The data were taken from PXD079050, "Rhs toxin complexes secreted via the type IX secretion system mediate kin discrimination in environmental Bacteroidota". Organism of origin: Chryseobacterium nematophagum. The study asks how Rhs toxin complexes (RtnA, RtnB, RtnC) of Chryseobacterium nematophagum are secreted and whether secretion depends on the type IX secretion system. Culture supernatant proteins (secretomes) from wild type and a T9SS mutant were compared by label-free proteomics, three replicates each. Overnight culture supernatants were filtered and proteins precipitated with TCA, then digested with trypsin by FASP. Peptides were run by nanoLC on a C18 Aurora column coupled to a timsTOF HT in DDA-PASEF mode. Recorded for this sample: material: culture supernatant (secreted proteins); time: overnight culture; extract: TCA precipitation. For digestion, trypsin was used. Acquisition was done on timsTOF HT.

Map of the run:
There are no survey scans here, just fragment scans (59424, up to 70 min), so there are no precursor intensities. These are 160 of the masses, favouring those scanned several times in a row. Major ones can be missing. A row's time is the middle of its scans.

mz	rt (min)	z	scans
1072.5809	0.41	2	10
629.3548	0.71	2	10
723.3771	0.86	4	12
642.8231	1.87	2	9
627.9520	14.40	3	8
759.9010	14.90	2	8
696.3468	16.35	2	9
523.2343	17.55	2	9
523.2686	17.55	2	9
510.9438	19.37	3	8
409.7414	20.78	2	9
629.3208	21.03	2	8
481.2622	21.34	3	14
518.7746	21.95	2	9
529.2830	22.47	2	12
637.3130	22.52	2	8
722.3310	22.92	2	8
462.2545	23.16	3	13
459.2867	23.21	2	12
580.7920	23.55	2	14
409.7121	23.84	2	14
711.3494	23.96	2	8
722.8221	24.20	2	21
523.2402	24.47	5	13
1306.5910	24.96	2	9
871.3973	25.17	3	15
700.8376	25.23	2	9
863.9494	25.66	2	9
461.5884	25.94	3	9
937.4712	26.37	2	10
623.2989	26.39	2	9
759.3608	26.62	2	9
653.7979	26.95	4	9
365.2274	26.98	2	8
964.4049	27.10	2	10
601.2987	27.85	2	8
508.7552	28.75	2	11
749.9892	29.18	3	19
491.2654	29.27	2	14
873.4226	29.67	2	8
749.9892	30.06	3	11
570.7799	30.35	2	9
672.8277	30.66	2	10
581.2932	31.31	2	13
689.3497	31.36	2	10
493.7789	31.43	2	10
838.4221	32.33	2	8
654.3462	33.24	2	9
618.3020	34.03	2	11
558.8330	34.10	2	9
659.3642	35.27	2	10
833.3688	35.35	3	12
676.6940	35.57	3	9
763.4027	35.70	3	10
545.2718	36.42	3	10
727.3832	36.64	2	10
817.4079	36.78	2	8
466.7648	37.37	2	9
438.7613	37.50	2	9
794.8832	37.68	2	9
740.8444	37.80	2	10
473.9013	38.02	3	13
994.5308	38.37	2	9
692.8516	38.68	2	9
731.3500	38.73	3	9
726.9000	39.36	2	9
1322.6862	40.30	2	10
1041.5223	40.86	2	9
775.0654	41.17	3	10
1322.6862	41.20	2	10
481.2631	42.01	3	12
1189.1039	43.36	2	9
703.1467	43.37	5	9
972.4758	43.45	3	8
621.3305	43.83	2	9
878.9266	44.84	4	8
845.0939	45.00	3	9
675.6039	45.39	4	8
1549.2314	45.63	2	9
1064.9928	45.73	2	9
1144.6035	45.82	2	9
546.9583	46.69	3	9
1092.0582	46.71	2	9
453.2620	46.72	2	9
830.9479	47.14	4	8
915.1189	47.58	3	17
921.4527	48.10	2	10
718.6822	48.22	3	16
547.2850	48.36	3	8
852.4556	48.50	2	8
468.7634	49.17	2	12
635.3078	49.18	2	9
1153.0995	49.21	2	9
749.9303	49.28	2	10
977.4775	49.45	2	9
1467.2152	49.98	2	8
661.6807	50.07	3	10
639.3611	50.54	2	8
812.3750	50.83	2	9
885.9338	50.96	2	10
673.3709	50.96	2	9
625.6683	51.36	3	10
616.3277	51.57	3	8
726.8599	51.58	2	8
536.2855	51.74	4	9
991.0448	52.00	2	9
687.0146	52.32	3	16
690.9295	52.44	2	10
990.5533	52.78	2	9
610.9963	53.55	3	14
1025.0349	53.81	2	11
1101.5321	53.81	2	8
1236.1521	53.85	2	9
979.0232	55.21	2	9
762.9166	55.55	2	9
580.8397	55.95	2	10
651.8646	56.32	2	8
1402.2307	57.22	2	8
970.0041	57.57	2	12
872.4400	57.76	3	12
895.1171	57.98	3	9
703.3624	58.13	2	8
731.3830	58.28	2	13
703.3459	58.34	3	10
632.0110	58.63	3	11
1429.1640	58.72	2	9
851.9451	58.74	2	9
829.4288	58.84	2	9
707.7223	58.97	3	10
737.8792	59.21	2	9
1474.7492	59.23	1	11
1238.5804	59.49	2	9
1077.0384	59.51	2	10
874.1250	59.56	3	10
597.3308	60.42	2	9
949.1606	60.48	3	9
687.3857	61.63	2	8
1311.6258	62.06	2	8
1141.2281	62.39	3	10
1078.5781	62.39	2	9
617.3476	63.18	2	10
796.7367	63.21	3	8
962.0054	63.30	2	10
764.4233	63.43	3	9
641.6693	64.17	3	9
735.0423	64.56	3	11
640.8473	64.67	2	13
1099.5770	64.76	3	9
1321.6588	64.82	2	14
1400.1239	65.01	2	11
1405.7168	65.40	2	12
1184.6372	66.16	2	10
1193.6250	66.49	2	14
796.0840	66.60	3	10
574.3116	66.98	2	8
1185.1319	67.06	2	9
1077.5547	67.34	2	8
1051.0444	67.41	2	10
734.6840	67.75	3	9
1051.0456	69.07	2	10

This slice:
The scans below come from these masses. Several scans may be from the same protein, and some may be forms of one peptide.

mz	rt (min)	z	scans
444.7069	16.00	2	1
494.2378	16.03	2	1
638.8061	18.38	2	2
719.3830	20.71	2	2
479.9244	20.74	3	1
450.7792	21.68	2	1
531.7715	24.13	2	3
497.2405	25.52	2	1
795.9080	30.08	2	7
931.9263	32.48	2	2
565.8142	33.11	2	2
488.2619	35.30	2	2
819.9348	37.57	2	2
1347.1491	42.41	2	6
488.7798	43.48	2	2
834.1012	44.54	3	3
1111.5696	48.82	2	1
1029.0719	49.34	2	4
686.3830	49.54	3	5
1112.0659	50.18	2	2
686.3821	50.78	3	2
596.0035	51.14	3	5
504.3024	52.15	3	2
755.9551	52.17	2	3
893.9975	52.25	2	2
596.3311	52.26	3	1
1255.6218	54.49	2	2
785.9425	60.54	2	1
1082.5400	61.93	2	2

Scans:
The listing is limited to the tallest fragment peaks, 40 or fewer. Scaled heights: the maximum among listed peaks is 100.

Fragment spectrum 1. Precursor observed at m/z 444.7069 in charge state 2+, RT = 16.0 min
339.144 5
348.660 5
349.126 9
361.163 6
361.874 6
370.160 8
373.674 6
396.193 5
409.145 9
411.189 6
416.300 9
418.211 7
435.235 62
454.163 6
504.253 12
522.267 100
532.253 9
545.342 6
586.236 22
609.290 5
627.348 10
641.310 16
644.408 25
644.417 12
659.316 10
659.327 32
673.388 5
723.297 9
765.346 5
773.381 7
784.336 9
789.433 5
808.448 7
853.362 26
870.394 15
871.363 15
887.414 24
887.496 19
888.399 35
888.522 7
Possible identities:
1. DNHSPYR | 99%
Protein: OmpA family protein (D1632_16265, A0A3M7L6P6)
Peak labels:
y3: 435.235
y4: 522.267
y5: 659.327
y3-NH3: 418.211
y4-H2O: 504.253
y5-H2O: 641.310
b3-H2O: 349.126
a3: 339.144
precursor: 888.399

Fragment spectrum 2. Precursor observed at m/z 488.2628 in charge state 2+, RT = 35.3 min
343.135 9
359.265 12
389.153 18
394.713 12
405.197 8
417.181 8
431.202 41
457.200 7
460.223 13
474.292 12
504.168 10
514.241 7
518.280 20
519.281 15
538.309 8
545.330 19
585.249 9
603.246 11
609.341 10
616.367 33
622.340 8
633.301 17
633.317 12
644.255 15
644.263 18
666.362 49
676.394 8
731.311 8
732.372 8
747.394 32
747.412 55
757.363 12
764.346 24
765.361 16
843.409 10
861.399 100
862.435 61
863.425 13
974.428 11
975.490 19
Possible identities:
1. LDMAADVIK | 99%
Protein: OmpA family protein (D1632_16265, A0A3M7L6P6)
Peak labels:
y3: 359.265
y4: 474.292
y5: 545.330
y6: 616.367
y7: 747.412
y8: 862.435
b4: 431.202

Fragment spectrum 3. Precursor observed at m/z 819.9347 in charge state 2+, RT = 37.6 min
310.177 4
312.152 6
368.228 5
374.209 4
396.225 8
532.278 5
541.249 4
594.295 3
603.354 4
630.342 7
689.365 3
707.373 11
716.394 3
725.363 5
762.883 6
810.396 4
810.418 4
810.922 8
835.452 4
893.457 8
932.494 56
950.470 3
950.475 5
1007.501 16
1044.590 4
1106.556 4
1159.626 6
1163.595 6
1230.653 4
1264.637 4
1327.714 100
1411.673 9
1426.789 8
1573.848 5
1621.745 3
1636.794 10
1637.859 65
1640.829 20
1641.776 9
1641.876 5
Possible identities:
1. DPVPANIPYQQVAAR | 98%
Protein: OmpA family protein (D1632_16265, A0A3M7L6P6)
Peak labels:
y7: 835.452
y8: 932.494
y10: 1159.626
y11: 1230.653
y12: 1327.714
y13: 1426.789
b3: 312.152
b6: 594.295
b7: 707.373
b7-H2O: 689.365
b9-NH3: 950.470
precursor-H2O 2+: 810.922
int(PANI): 396.225
Looks chimeric with: ILM(ox)TGVGGPAAIC(cam)AYK (2+), giving y2 310.177, b3 374.209, b5 532.278, y4 541.249, y6 725.363, y8 893.457, y9 950.475, y10 1007.501, y12 1163.595, y13 1264.637, y14 1411.673

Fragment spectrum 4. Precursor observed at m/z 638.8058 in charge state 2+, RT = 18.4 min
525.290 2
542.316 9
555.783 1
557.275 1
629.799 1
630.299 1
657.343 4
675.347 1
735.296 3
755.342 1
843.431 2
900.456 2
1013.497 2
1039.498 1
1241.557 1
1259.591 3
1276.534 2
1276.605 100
Possible identities:
1. YGNGIDDPNRR | 90%
Protein: TonB-dependent receptor (D1632_03275, A0A3M7LE47)
Peak labels:
y4: 542.316
y5: 657.343
y10 2+: 557.275
b7: 735.296
y4-NH3: 525.290
y6-NH3: 755.342
y9-NH3: 1039.498
precursor-H2O 2+: 629.799
precursor-NH3 2+: 630.299
precursor: 1276.605

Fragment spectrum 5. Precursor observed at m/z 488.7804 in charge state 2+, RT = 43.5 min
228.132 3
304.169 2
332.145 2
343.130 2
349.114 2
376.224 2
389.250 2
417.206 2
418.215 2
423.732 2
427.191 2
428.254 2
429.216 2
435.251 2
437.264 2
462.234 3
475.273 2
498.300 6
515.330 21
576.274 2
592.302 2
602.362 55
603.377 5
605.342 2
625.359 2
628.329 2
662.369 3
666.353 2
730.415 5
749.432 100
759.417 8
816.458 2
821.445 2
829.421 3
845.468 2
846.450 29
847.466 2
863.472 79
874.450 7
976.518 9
Possible identities:
1. INFSNLLR | 75%
2. INFSNILR | 25%
The I/L forms fit the peaks equally well.
Protein: OmpA family protein (D1632_16265, A0A3M7L6P6)
Peak labels (top candidate):
y4: 515.330
y5: 602.362
y6: 749.432
y7: 863.472
b2: 228.132
b4: 462.234
b5: 576.274
y4-NH3: 498.300
y7-H2O: 845.468
y7-NH3: 846.450
y7-NH3 2+: 423.732

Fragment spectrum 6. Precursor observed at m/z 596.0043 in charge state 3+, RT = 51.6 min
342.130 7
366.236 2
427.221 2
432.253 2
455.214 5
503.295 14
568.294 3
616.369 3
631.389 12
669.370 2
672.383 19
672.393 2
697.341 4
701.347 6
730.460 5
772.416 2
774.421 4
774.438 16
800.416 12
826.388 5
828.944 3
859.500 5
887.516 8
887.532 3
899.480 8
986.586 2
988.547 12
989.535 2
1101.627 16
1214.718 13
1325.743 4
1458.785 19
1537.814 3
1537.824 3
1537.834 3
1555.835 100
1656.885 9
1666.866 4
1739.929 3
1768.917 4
Possible identities:
1. SKDIEQVVITGVADIAK | 90%
Protein: TonB-dependent receptor (D1632_03275, A0A3M7LE47)
Peak labels:
y6: 616.369
y8: 774.438
y9: 887.516
y10: 986.586
b6: 701.347
b7: 800.416
b8: 899.480
y13-NH3: 1325.743
b4-NH3: 427.221
a7: 772.416
Looks chimeric with: MTPDEILEEVKASGLR (3+), giving y5 503.295, y6 631.389, y7 730.460, y8 859.500, y9 988.547, y10 1101.627, y11 1214.718, y13 1458.785, y14 1555.835, y15 1656.885

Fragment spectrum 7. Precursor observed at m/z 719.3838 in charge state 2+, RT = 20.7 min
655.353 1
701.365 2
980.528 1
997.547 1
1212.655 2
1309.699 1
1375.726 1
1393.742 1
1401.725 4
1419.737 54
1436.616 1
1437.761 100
Possible identities:
1. QPNTPAGEVVNRR | 90%
Protein: TonB-dependent receptor (D1632_03275, A0A3M7LE47)
Peak labels:
y9: 997.547
y11: 1212.655
y12: 1309.699
y12 2+: 655.353
y9-NH3: 980.528
precursor: 1437.761

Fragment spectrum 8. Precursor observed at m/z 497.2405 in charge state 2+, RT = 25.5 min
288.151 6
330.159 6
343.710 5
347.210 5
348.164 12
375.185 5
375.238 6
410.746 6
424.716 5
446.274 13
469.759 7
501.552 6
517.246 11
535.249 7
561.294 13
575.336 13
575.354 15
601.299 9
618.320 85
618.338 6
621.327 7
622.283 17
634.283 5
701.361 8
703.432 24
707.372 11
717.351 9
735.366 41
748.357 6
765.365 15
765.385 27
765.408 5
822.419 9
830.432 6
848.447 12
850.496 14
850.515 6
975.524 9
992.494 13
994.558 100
Possible identities:
1. GGGGFGDASIR | 99%
Protein: TonB-dependent receptor (D1632_03275, A0A3M7LE47)
Peak labels:
y3: 375.238
y4: 446.274
y5: 561.294
y6: 618.320
y7: 765.385
y8: 822.419
y6-NH3: 601.299
y7-NH3: 748.357

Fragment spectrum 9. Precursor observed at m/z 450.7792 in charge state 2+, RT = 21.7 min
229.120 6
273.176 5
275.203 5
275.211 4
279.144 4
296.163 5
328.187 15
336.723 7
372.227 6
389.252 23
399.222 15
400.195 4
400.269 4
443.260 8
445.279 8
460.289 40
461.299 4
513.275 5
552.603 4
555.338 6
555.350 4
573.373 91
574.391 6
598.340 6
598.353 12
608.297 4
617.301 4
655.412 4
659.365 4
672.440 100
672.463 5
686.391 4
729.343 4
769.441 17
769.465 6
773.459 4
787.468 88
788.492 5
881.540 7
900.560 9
Possible identities:
1. LDVLANKK | 99%
Protein: OmpA family protein (D1632_16265, A0A3M7L6P6)
Peak labels:
y2: 275.211
y3: 389.252
y4: 460.289
y5: 573.373
y6: 672.440
y6 2+: 336.723
y7: 787.468
b2: 229.120
b3: 328.187
y3-NH3: 372.227
y4-NH3: 443.260
y6-NH3: 655.412
y7-H2O: 769.465
int(DVLA): 399.222

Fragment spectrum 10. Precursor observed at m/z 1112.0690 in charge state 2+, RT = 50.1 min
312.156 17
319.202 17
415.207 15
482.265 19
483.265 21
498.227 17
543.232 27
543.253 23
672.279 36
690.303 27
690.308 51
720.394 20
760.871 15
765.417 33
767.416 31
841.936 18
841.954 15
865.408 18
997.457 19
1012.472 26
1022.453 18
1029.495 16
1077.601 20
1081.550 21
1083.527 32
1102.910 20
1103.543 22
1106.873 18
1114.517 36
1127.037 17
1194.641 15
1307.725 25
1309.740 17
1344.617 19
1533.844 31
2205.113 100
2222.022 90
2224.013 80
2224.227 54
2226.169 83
Possible identities:
1. LGNQ(deam)EFPEILNTTPSVYATK | 55%
2. LGN(deam)QEFPEILNTTPSVYATK | 35%
The site of the modification is ambiguous.
Protein: TonB-dependent receptor (D1632_03275, A0A3M7LE47)
Peak labels (top candidate):
y3: 319.202
y4: 482.265
y7: 765.417
y10: 1081.550
y11: 1194.641
y12: 1307.725
y14: 1533.844
y14 2+: 767.416
b5: 543.232
b6: 690.308
b9: 1029.495
b9-NH3: 1012.472
precursor-NH3 2+: 1103.543

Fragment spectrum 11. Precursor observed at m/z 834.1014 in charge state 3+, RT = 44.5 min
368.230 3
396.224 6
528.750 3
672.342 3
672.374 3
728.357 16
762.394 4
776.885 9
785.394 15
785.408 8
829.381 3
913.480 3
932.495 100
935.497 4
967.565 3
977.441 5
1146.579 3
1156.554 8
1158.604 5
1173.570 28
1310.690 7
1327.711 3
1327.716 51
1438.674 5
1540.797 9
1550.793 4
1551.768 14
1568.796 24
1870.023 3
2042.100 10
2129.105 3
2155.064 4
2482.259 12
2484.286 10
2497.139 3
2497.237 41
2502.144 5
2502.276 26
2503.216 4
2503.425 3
Against scan 3, the neutral mass is about 861.43 Da heavier. Recurring here: that scan's y8 and y12. Moved by the same mass: scan 3's b3 to 1173.570 (b10 here), b7 to 1568.796 (b14 here).
Possible identities:
1. QGWFNTKDPVPANIPYQQVAAR | 90%
Protein: OmpA family protein (D1632_16265, A0A3M7L6P6)
Peak labels:
y6: 672.374
y8: 932.495
y12: 1327.711
y19: 2129.105
b8: 977.441
b10: 1173.570
b13 2+: 728.357
b14: 1568.796
y12-NH3: 1310.690
b9-H2O 2+: 528.750
b10-NH3: 1156.554
b13-NH3: 1438.674
b14-H2O: 1550.793
b14-NH3: 1551.768
a14: 1540.797
int(PANI): 396.224

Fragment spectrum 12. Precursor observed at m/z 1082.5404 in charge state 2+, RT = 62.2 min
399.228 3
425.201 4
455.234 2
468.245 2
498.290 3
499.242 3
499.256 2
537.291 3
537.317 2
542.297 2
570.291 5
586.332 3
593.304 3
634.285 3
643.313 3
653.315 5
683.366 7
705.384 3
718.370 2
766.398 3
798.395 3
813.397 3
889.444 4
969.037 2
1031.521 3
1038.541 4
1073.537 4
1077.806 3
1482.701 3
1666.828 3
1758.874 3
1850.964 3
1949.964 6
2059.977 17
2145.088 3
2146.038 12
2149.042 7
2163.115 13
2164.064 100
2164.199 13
Possible identities:
1. VDGAGVALDTDLDGVIDLYDK | 90%
Protein: OmpA family protein (D1632_16265, A0A3M7L6P6)
Peak labels:
y3: 425.201
y5: 653.315
y6: 766.398
y19: 1949.964
b6: 499.256
b7: 570.291
b8: 683.366
b9: 798.395
precursor-H2O 2+: 1073.537
precursor: 2164.064

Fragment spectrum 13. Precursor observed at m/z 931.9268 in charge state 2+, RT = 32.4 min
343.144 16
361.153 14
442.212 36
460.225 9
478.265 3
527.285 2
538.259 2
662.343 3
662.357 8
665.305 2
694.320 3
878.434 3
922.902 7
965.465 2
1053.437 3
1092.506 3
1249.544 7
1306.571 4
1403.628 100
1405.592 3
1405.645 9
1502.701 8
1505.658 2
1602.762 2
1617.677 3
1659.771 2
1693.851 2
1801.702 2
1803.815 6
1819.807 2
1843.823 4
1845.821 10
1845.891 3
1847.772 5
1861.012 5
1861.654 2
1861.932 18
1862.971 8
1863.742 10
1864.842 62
Possible identities:
1. C(cam)VTVPGPVENN(deam)GC(cam)PYAK | 75%
2. C(cam)VTVPGPVEN(deam)NGC(cam)PYAK | 15%
The site of the modification is ambiguous.
Protein: OmpA family protein (D1632_16265, A0A3M7L6P6)
Peak labels (top candidate):
y4: 478.265
y9: 1053.437
y11: 1249.544
y12: 1306.571
y13: 1403.628
y14: 1502.701
b3: 361.153
b4: 460.225
b3-H2O: 343.144
b4-H2O: 442.212
precursor-H2O 2+: 922.902

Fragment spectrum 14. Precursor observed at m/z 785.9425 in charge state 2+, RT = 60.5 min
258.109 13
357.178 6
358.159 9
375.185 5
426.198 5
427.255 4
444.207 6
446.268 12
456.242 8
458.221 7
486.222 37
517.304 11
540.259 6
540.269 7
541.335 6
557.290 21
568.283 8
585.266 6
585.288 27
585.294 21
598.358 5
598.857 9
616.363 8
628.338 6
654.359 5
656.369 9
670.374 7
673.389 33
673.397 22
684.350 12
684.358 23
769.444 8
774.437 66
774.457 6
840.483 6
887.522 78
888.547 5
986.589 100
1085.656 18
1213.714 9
Compared with scan 6, this peptide measures about 215.12 Da lighter. The peaks in common include scan 6's y6, y8, y9 and y10. Shifted by that mass: scan 6's b6 to 486.222 (b4 here), b7 to 585.288 (b5 here), b8 to 684.358 (b6 here).
Possible identities:
1. DIEQVVITGVADIAK | 99%
Protein: TonB-dependent receptor (D1632_03275, A0A3M7LE47)
Peak labels:
y5: 517.304
y6: 616.363
y7: 673.389
y8: 774.437
y9: 887.522
y10: 986.589
y11: 1085.656
y12: 1213.714
b3: 358.159
b4: 486.222
b5: 585.288
b6: 684.358
y6-H2O: 598.358
y7-NH3: 656.369
y12-NH3 2+: 598.857
a5: 557.290
int(EQ): 258.109
int(EQV): 357.178

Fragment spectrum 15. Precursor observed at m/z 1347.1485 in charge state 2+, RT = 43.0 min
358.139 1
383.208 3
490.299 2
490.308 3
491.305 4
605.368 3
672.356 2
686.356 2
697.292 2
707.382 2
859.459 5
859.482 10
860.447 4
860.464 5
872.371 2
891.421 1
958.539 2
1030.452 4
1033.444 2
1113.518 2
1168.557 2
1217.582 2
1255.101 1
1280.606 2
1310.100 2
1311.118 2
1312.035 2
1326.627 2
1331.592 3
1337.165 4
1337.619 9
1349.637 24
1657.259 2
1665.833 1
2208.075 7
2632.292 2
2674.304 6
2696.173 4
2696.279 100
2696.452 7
Possible identities:
1. GDANQPNGYIATSTQ(deam)DTVPSANPFVK | 60%
2. GDANQPNGYIATSTQDTVPSANPFVK as its M+1 isotope | 15%
3. another sequence or form | 25%
The 1 Da shift has two readings: isotope or deamidation.
Protein: TonB-dependent receptor (D1632_03275, A0A3M7LE47), if the peptide is right
Peak labels (top candidate):
y4: 490.299
y8: 859.459
y9: 958.539
y21: 2208.075
y22 2+: 1168.557
b4: 358.139
b7: 697.292
b10: 1030.452
y25-NH3 2+: 1310.100
y8 isotope: 860.464

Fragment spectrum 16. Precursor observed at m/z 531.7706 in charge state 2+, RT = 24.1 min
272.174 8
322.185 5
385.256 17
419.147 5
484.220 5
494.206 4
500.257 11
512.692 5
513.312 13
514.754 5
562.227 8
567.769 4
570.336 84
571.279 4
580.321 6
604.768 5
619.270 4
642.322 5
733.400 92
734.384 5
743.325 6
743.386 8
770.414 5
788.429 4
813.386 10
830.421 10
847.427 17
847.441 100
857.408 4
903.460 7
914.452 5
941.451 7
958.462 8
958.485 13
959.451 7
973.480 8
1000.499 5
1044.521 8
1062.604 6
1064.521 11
Possible identities:
1. NTNYGQLPR | 99%
Protein: TonB-dependent receptor (D1632_03275, A0A3M7LE47)
Peak labels:
y2: 272.174
y3: 385.256
y4: 513.312
y5: 570.336
y6: 733.400
y7: 847.441
y7-NH3: 830.421

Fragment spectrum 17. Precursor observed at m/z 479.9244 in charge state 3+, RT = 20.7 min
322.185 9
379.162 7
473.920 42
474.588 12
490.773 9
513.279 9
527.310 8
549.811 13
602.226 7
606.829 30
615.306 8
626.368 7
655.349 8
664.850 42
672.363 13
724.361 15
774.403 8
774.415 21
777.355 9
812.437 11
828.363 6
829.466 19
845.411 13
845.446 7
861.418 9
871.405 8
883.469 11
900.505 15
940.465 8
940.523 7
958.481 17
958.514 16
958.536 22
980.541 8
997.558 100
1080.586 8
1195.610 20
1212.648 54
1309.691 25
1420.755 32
Same neutral mass as scan 7, in a different charge state and at about the same time. Recurring here: scan 7's y9, y11, y12 and y12 2+.
Possible identities:
1. QPNTPAGEVVNRR | 99%
Protein: TonB-dependent receptor (D1632_03275, A0A3M7LE47)
Peak labels:
y7: 829.466
y8: 900.505
y9: 997.558
y10 2+: 549.811
y11: 1212.648
y11 2+: 606.829
y12: 1309.691
y12 2+: 655.349
y4-NH3: 527.310
y7-NH3: 812.437
y8-NH3: 883.469
y9-NH3 2+: 490.773
y10-H2O: 1080.586
b8-H2O: 777.355
precursor-H2O 3+: 473.920

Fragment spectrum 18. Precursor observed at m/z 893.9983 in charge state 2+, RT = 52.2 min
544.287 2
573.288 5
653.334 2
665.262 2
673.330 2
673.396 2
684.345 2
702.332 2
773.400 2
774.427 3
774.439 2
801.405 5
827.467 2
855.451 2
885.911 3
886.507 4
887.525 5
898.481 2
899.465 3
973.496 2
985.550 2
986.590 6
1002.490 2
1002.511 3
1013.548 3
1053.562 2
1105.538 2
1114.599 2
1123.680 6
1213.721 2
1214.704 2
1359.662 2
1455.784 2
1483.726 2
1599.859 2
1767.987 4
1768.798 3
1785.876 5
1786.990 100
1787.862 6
Relative to scan 6, the neutral mass is about 0.99 Da heavier. Shared peaks include that scan's y8, y9 and y10. Shifted by that mass: that scan's b6 to 702.332, b7 to 801.405.
Possible identities:
1. SKDIEQ(deam)VVITGVADIAK | 90%
Protein: TonB-dependent receptor (D1632_03275, A0A3M7LE47)
Peak labels:
y7: 673.396
y8: 774.439
y9: 887.525
y10: 986.590
y12: 1214.704
b5: 573.288
b6: 702.332
b7: 801.405
b9: 1013.548
b10: 1114.599
precursor: 1786.990

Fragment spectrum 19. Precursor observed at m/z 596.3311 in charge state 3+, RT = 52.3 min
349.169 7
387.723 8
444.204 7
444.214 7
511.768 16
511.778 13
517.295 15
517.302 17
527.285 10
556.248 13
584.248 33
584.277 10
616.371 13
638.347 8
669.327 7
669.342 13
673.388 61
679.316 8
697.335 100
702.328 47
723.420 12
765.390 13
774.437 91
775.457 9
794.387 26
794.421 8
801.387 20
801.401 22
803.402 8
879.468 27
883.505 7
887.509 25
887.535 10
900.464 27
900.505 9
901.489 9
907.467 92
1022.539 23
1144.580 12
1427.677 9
The same neutral mass as scan 18, in a different charge state and at about the same time. The peaks in common include that scan's b6, b7, y7, y8 and y9.
Possible identities:
1. SKDIEQ(deam)VVITGVADIAK | 85%
2. another sequence or form | 15%
Protein: TonB-dependent receptor (D1632_03275, A0A3M7LE47)
Peak labels:
y5: 517.295
y6: 616.371
y7: 673.388
y8: 774.437
y8 2+: 387.723
y9: 887.509
b6: 702.328
b7: 801.401
b8: 900.464

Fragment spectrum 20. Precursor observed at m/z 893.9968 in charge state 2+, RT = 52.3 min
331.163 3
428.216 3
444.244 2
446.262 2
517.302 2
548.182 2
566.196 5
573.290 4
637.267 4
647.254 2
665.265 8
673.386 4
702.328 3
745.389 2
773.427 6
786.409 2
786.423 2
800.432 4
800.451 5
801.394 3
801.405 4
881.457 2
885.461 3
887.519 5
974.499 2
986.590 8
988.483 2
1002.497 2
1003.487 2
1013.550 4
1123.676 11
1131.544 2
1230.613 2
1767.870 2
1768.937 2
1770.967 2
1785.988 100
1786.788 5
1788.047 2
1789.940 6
Same precursor as scan 18 and at about the same time. The peaks in common include that scan's b5, b6, b7, b9, y7, y9 and y10.
Possible identities:
1. SKDIEQ(deam)VVITGVADIAK | 99%
Protein: TonB-dependent receptor (D1632_03275, A0A3M7LE47)
Peak labels:
y4: 446.262
y5: 517.302
y7: 673.386
y9: 887.519
y10: 986.590
y15 2+: 786.423
b3: 331.163
b4: 444.244
b5: 573.290
b6: 702.328
b7: 801.394
b9: 1013.550

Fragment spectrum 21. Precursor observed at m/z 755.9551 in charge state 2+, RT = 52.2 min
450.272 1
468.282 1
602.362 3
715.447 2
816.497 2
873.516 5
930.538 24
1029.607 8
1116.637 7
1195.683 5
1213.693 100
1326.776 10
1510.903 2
Possible identities:
1. LAIPSVGGTINVLTR | 99%
Protein: TonB-dependent receptor (D1632_03275, A0A3M7LE47)
Peak labels:
y5: 602.362
y6: 715.447
y7: 816.497
y8: 873.516
y9: 930.538
y10: 1029.607
y11: 1116.637
y12: 1213.693
y13: 1326.776
y12-H2O: 1195.683
precursor: 1510.903

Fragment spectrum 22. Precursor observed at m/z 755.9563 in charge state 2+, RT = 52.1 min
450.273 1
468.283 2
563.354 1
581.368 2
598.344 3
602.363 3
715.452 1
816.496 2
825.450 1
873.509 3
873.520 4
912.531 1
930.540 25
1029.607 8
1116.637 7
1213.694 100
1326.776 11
Same precursor as scan 21 and at about the same time. The peaks in common include scan 21's y6, y7, y8, y9, y10, y11, y12 and y13.
Possible identities:
1. LAIPSVGGTINVLTR | 99%
Protein: TonB-dependent receptor (D1632_03275, A0A3M7LE47)
Peak labels:
y5: 602.363
y6: 715.452
y7: 816.496
y8: 873.520
y9: 930.540
y10: 1029.607
y11: 1116.637
y12: 1213.694
y13: 1326.776
b6: 581.368
y9-H2O: 912.531
y12-H2O 2+: 598.344
b6-H2O: 563.354

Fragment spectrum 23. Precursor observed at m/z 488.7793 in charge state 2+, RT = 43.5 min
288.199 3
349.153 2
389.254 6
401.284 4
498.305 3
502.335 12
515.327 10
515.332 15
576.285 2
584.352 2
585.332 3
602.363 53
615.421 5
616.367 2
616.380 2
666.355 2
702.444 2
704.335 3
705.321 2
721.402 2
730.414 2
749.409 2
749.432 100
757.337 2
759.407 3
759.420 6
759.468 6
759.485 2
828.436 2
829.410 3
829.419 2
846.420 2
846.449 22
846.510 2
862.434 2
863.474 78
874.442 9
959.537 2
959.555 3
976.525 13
Possible identities:
1. INFSNLLR | 70%
2. INFSNILR | 20%
The I/L forms fit the peaks equally well.
Protein: OmpA family protein (D1632_16265, A0A3M7L6P6)
Peak labels (top candidate):
y2: 288.199
y3: 401.284
y4: 515.332
y5: 602.363
y6: 749.432
y7: 863.474
b5: 576.285
y4-NH3: 498.305
y5-H2O: 584.352
y5-NH3: 585.332
y7-NH3: 846.449
int(NFS): 349.153

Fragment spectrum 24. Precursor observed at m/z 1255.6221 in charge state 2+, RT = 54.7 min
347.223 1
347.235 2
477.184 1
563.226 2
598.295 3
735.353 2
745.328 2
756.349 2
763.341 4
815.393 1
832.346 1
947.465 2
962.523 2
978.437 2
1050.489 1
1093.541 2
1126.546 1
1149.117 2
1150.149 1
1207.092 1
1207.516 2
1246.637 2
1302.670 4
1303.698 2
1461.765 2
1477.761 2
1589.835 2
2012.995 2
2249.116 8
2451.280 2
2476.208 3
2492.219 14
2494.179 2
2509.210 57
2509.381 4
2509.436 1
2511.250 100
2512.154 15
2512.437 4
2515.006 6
Possible identities:
1. FNDWSISAGAGTPLMQSADLTSIK | 90%
Protein: OmpA family protein (D1632_16265, A0A3M7L6P6)
Peak labels:
y3: 347.235
y9: 962.523
y10: 1093.541
y12: 1303.698
y14: 1461.765
y16: 1589.835
y22: 2249.116
b4: 563.226
b6: 763.341
b9: 978.437
b12: 1207.516
b6-H2O: 745.328
b7-H2O: 832.346
a6: 735.353

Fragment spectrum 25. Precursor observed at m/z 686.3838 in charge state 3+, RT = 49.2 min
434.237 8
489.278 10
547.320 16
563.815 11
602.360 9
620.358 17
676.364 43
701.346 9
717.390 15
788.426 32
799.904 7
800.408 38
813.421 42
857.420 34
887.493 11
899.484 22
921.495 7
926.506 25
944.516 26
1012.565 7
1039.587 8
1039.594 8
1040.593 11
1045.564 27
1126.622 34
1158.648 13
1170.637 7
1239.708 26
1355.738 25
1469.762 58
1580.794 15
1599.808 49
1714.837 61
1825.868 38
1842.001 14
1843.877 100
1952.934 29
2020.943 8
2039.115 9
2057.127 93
Against scan 6, the neutral mass is about 271.14 Da heavier. Shared peaks include scan 6's b6, b7 and b8. Moved by the same mass: that scan's y6 to 887.493 (y8 here), y8 to 1045.564 (y10 here), y9 to 1158.648 (y11 here).
Possible identities:
1. SKDIEQVVITGVADIAKDR | 99%
Protein: TonB-dependent receptor (D1632_03275, A0A3M7LE47)
Peak labels:
y4: 489.278
y5: 602.360
y6: 717.390
y7: 788.426
y8: 887.493
y9: 944.516
y10: 1045.564
y11: 1158.648
y17: 1842.001
y17 2+: 921.495
b6: 701.346
b7: 800.408
b8: 899.484
b9: 1012.565
b11: 1170.637
y9-H2O: 926.506
y12-H2O: 1239.708
y12-H2O 2+: 620.358
precursor: 2057.127

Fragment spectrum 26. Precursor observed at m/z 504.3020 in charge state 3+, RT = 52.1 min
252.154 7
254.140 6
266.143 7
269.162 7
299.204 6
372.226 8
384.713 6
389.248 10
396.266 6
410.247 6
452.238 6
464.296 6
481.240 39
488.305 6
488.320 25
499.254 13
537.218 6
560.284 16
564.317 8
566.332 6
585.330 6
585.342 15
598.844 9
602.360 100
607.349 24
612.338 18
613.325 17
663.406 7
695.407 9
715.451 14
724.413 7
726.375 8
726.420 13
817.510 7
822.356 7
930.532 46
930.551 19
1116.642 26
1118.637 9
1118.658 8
Same neutral mass as scan 21, in a different charge state and at about the same time. Recurring here: scan 21's y5, y6, y9 and y11.
Possible identities:
1. LAIPSVGGTINVLTR | 99%
Protein: TonB-dependent receptor (D1632_03275, A0A3M7LE47)
Peak labels:
y3: 389.248
y4: 488.320
y5: 602.360
y6: 715.451
y9: 930.532
y11: 1116.642
y12 2+: 607.349
b8: 695.407
y3-NH3: 372.226
y5-NH3: 585.330
y12-NH3 2+: 598.844
int(PSVGGT): 499.254

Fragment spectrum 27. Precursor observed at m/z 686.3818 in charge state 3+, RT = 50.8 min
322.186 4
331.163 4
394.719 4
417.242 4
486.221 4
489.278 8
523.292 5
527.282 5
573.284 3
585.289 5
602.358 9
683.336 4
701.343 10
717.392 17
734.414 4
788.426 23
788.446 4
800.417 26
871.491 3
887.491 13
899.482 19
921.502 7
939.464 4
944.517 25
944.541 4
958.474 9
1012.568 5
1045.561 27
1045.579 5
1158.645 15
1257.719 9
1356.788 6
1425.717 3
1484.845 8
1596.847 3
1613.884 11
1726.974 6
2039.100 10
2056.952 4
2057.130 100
The same precursor as scan 25, but 2 min later. The peaks in common include that scan's y5, y6, y7, y8, y9, y10, y11 and y17 2+.
Possible identities:
1. SKDIEQVVITGVADIAKDR | 99%
Protein: TonB-dependent receptor (D1632_03275, A0A3M7LE47)
Peak labels:
y4: 489.278
y5: 602.358
y6: 717.392
y7: 788.426
y7 2+: 394.719
y8: 887.491
y9: 944.517
y10: 1045.561
y10 2+: 523.292
y11: 1158.645
y12: 1257.719
y13: 1356.788
y14: 1484.845
y15: 1613.884
y16: 1726.974
y17 2+: 921.502
b3: 331.163
b5: 573.284
b6: 701.343
b7: 800.417
b8: 899.482
b9: 1012.568
y14-NH3 2+: 734.414
y15-NH3: 1596.847
b6-H2O: 683.336
a8: 871.491
precursor: 2057.130
int(DIEQ): 486.221

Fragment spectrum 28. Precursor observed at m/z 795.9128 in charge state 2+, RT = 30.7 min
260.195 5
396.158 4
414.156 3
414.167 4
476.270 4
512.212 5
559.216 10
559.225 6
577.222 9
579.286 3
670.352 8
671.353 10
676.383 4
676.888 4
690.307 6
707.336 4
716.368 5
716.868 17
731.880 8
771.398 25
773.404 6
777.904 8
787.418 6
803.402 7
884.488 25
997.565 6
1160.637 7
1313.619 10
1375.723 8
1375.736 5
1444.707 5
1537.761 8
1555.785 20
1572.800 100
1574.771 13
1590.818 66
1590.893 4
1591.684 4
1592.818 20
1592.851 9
Possible identities:
1. QSGGTYLLTGHTDIK | 99%
Protein: OmpA family protein (D1632_16265, A0A3M7L6P6)
Peak labels:
y2: 260.195
y4: 476.270
y6: 670.352
y7: 771.398
y8: 884.488
y9: 997.565
y10: 1160.637
y13: 1375.723
y14 2+: 731.880
b7: 707.336
b14: 1444.707
b5-NH3: 414.167
b6-NH3: 577.222
b7-NH3: 690.307
b8-NH3: 803.402
b13-H2O: 1313.619
precursor: 1590.818

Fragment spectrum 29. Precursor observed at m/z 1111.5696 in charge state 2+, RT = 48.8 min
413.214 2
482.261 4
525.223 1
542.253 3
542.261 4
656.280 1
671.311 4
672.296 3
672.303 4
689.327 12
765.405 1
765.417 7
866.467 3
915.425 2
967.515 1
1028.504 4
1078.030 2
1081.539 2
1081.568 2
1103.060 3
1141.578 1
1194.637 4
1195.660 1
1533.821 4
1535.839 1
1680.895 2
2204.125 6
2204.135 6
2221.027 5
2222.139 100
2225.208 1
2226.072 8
Possible identities:
1. LGNQEFPEILNTTPSVYATK | 99%
Protein: TonB-dependent receptor (D1632_03275, A0A3M7LE47)
Peak labels:
y4: 482.261
y7: 765.417
y8: 866.467
y9: 967.515
y10: 1081.539
y11: 1194.637
y14: 1533.821
y15: 1680.895
b4: 413.214
b5: 542.253
b6: 689.327
b8: 915.425
b9: 1028.504
b10: 1141.578
b5-NH3: 525.223
b6-H2O: 671.311
b6-NH3: 672.296
precursor-NH3 2+: 1103.060
precursor: 2222.139

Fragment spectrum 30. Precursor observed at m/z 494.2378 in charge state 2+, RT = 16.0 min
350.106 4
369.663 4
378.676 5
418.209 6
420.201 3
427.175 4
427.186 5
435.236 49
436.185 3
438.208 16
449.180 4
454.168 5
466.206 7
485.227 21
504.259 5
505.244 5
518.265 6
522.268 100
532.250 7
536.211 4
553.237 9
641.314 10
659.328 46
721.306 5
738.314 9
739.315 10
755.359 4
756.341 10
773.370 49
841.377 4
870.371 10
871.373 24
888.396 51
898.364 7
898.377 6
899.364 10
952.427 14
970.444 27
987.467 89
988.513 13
Compared with scan 1, this peptide measures about 99.06 Da heavier. Shared peaks include that scan's y3, y4 and y5.
Possible identities:
1. VDNHSPYR | 99%
Protein: OmpA family protein (D1632_16265, A0A3M7L6P6)
Peak labels:
y3: 435.236
y4: 522.268
y5: 659.328
y6: 773.370
y7: 888.396
b4: 466.206
b5: 553.237
y3-NH3: 418.209
y4-H2O: 504.259
y4-NH3: 505.244
y5-H2O: 641.314
y6-H2O: 755.359
y6-NH3: 756.341
y6-NH3 2+: 378.676
y7-NH3: 871.373
y7-NH3 2+: 436.185
b4-NH3: 449.180
b5-NH3: 536.211
a4: 438.208
precursor-H2O 2+: 485.227
precursor: 987.467
int(DNHS): 454.168

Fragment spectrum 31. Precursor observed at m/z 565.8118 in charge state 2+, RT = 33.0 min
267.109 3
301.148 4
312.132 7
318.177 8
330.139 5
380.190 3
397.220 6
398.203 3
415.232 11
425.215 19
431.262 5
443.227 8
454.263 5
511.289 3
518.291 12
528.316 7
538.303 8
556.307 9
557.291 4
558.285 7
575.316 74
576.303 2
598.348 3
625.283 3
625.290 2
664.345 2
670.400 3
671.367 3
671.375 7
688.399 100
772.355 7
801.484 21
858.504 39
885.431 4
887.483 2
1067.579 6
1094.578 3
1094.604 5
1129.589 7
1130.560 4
Possible identities:
1. GGGTGILGSINGK | 99%
Protein: TonB-dependent receptor (D1632_03275, A0A3M7LE47)
Peak labels:
y3: 318.177
y4: 431.262
y5: 518.291
y6: 575.316
y7: 688.399
y8: 801.484
y9: 858.504
b5: 330.139
b6: 443.227
b7: 556.307
y3-NH3: 301.148
y6-NH3: 558.285
y7-NH3: 671.375
b5-H2O: 312.132
b6-H2O: 425.215
b7-H2O: 538.303
a6: 415.232
a7: 528.316

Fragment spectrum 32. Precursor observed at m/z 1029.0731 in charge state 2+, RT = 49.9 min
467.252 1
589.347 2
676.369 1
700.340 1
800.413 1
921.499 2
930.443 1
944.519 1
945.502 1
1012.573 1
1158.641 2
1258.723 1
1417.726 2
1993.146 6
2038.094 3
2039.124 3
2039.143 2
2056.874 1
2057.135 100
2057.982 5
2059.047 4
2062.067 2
The same neutral mass as scan 25, at another charge. Shared peaks include that scan's b7, b9, y9, y11 and y17 2+.
Possible identities:
1. SKDIEQVVITGVADIAKDR | 90%
Protein: TonB-dependent receptor (D1632_03275, A0A3M7LE47)
Peak labels:
y9: 944.519
y11: 1158.641
y17 2+: 921.499
b7: 800.413
b9: 1012.573

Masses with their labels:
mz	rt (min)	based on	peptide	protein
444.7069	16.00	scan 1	DNHSPYR	OmpA family protein (A0A3M7L6P6)
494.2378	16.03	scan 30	VDNHSPYR	OmpA family protein (A0A3M7L6P6)
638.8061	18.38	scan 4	YGNGIDDPNRR	TonB-dependent receptor (A0A3M7LE47)
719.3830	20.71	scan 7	QPNTPAGEVVNRR	TonB-dependent receptor (A0A3M7LE47)
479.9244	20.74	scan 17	QPNTPAGEVVNRR	TonB-dependent receptor (A0A3M7LE47)
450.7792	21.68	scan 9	LDVLANKK	OmpA family protein (A0A3M7L6P6)
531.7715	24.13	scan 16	NTNYGQLPR	TonB-dependent receptor (A0A3M7LE47)
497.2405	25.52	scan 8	GGGGFGDASIR	TonB-dependent receptor (A0A3M7LE47)
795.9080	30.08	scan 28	QSGGTYLLTGHTDIK	OmpA family protein (A0A3M7L6P6)
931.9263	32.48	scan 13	C(cam)VTVPGPVENN(deam)GC(cam)PYAK (site uncertain)	OmpA family protein (A0A3M7L6P6)
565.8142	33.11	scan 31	GGGTGILGSINGK	TonB-dependent receptor (A0A3M7LE47)
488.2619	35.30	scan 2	LDMAADVIK	OmpA family protein (A0A3M7L6P6)
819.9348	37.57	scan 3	DPVPANIPYQQVAAR	OmpA family protein (A0A3M7L6P6)
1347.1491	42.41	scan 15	GDANQPNGYIATSTQ(deam)DTVPSANPFVK (uncertain)	TonB-dependent receptor (A0A3M7LE47), if the peptide is right
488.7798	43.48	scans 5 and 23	INFSNLLR (I or L uncertain)	OmpA family protein (A0A3M7L6P6)
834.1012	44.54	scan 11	QGWFNTKDPVPANIPYQQVAAR	OmpA family protein (A0A3M7L6P6)
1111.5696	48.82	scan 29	LGNQEFPEILNTTPSVYATK	TonB-dependent receptor (A0A3M7LE47)
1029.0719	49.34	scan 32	SKDIEQVVITGVADIAKDR	TonB-dependent receptor (A0A3M7LE47)
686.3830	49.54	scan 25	SKDIEQVVITGVADIAKDR	TonB-dependent receptor (A0A3M7LE47)
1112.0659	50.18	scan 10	LGNQ(deam)EFPEILNTTPSVYATK (site uncertain)	TonB-dependent receptor (A0A3M7LE47)
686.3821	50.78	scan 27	SKDIEQVVITGVADIAKDR	TonB-dependent receptor (A0A3M7LE47)
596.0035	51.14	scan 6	SKDIEQVVITGVADIAK	TonB-dependent receptor (A0A3M7LE47)
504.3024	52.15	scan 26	LAIPSVGGTINVLTR	TonB-dependent receptor (A0A3M7LE47)
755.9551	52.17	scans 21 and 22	LAIPSVGGTINVLTR	TonB-dependent receptor (A0A3M7LE47)
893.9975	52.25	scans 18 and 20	SKDIEQ(deam)VVITGVADIAK	TonB-dependent receptor (A0A3M7LE47)
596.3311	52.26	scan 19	SKDIEQ(deam)VVITGVADIAK	TonB-dependent receptor (A0A3M7LE47)
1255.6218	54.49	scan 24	FNDWSISAGAGTPLMQSADLTSIK	OmpA family protein (A0A3M7L6P6)
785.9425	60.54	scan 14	DIEQVVITGVADIAK	TonB-dependent receptor (A0A3M7LE47)
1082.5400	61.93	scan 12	VDGAGVALDTDLDGVIDLYDK	OmpA family protein (A0A3M7L6P6)

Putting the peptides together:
- Scans 1, 2, 3, 5, 9, 11, 12, 13, 23, 24, 28 and 30: 11 peptides of OmpA family protein (D1632_16265, A0A3M7L6P6). These scans cover residues 53-76, 113-134, 146-153, 155-162, 285-292, 324-361 and 395-418 of its 518 residues.
- Scans 4, 6, 7, 8, 10, 14, 16, 17, 18, 19, 20, 21, 22, 25, 26, 27, 29, 31 and 32: 10 peptides of TonB-dependent receptor (D1632_03275, A0A3M7LE47). These scans cover residues 34-52, 70-100, 152-166, 265-275, 330-351 and 536-548 of its 867 residues. Scan 15 may belong here too.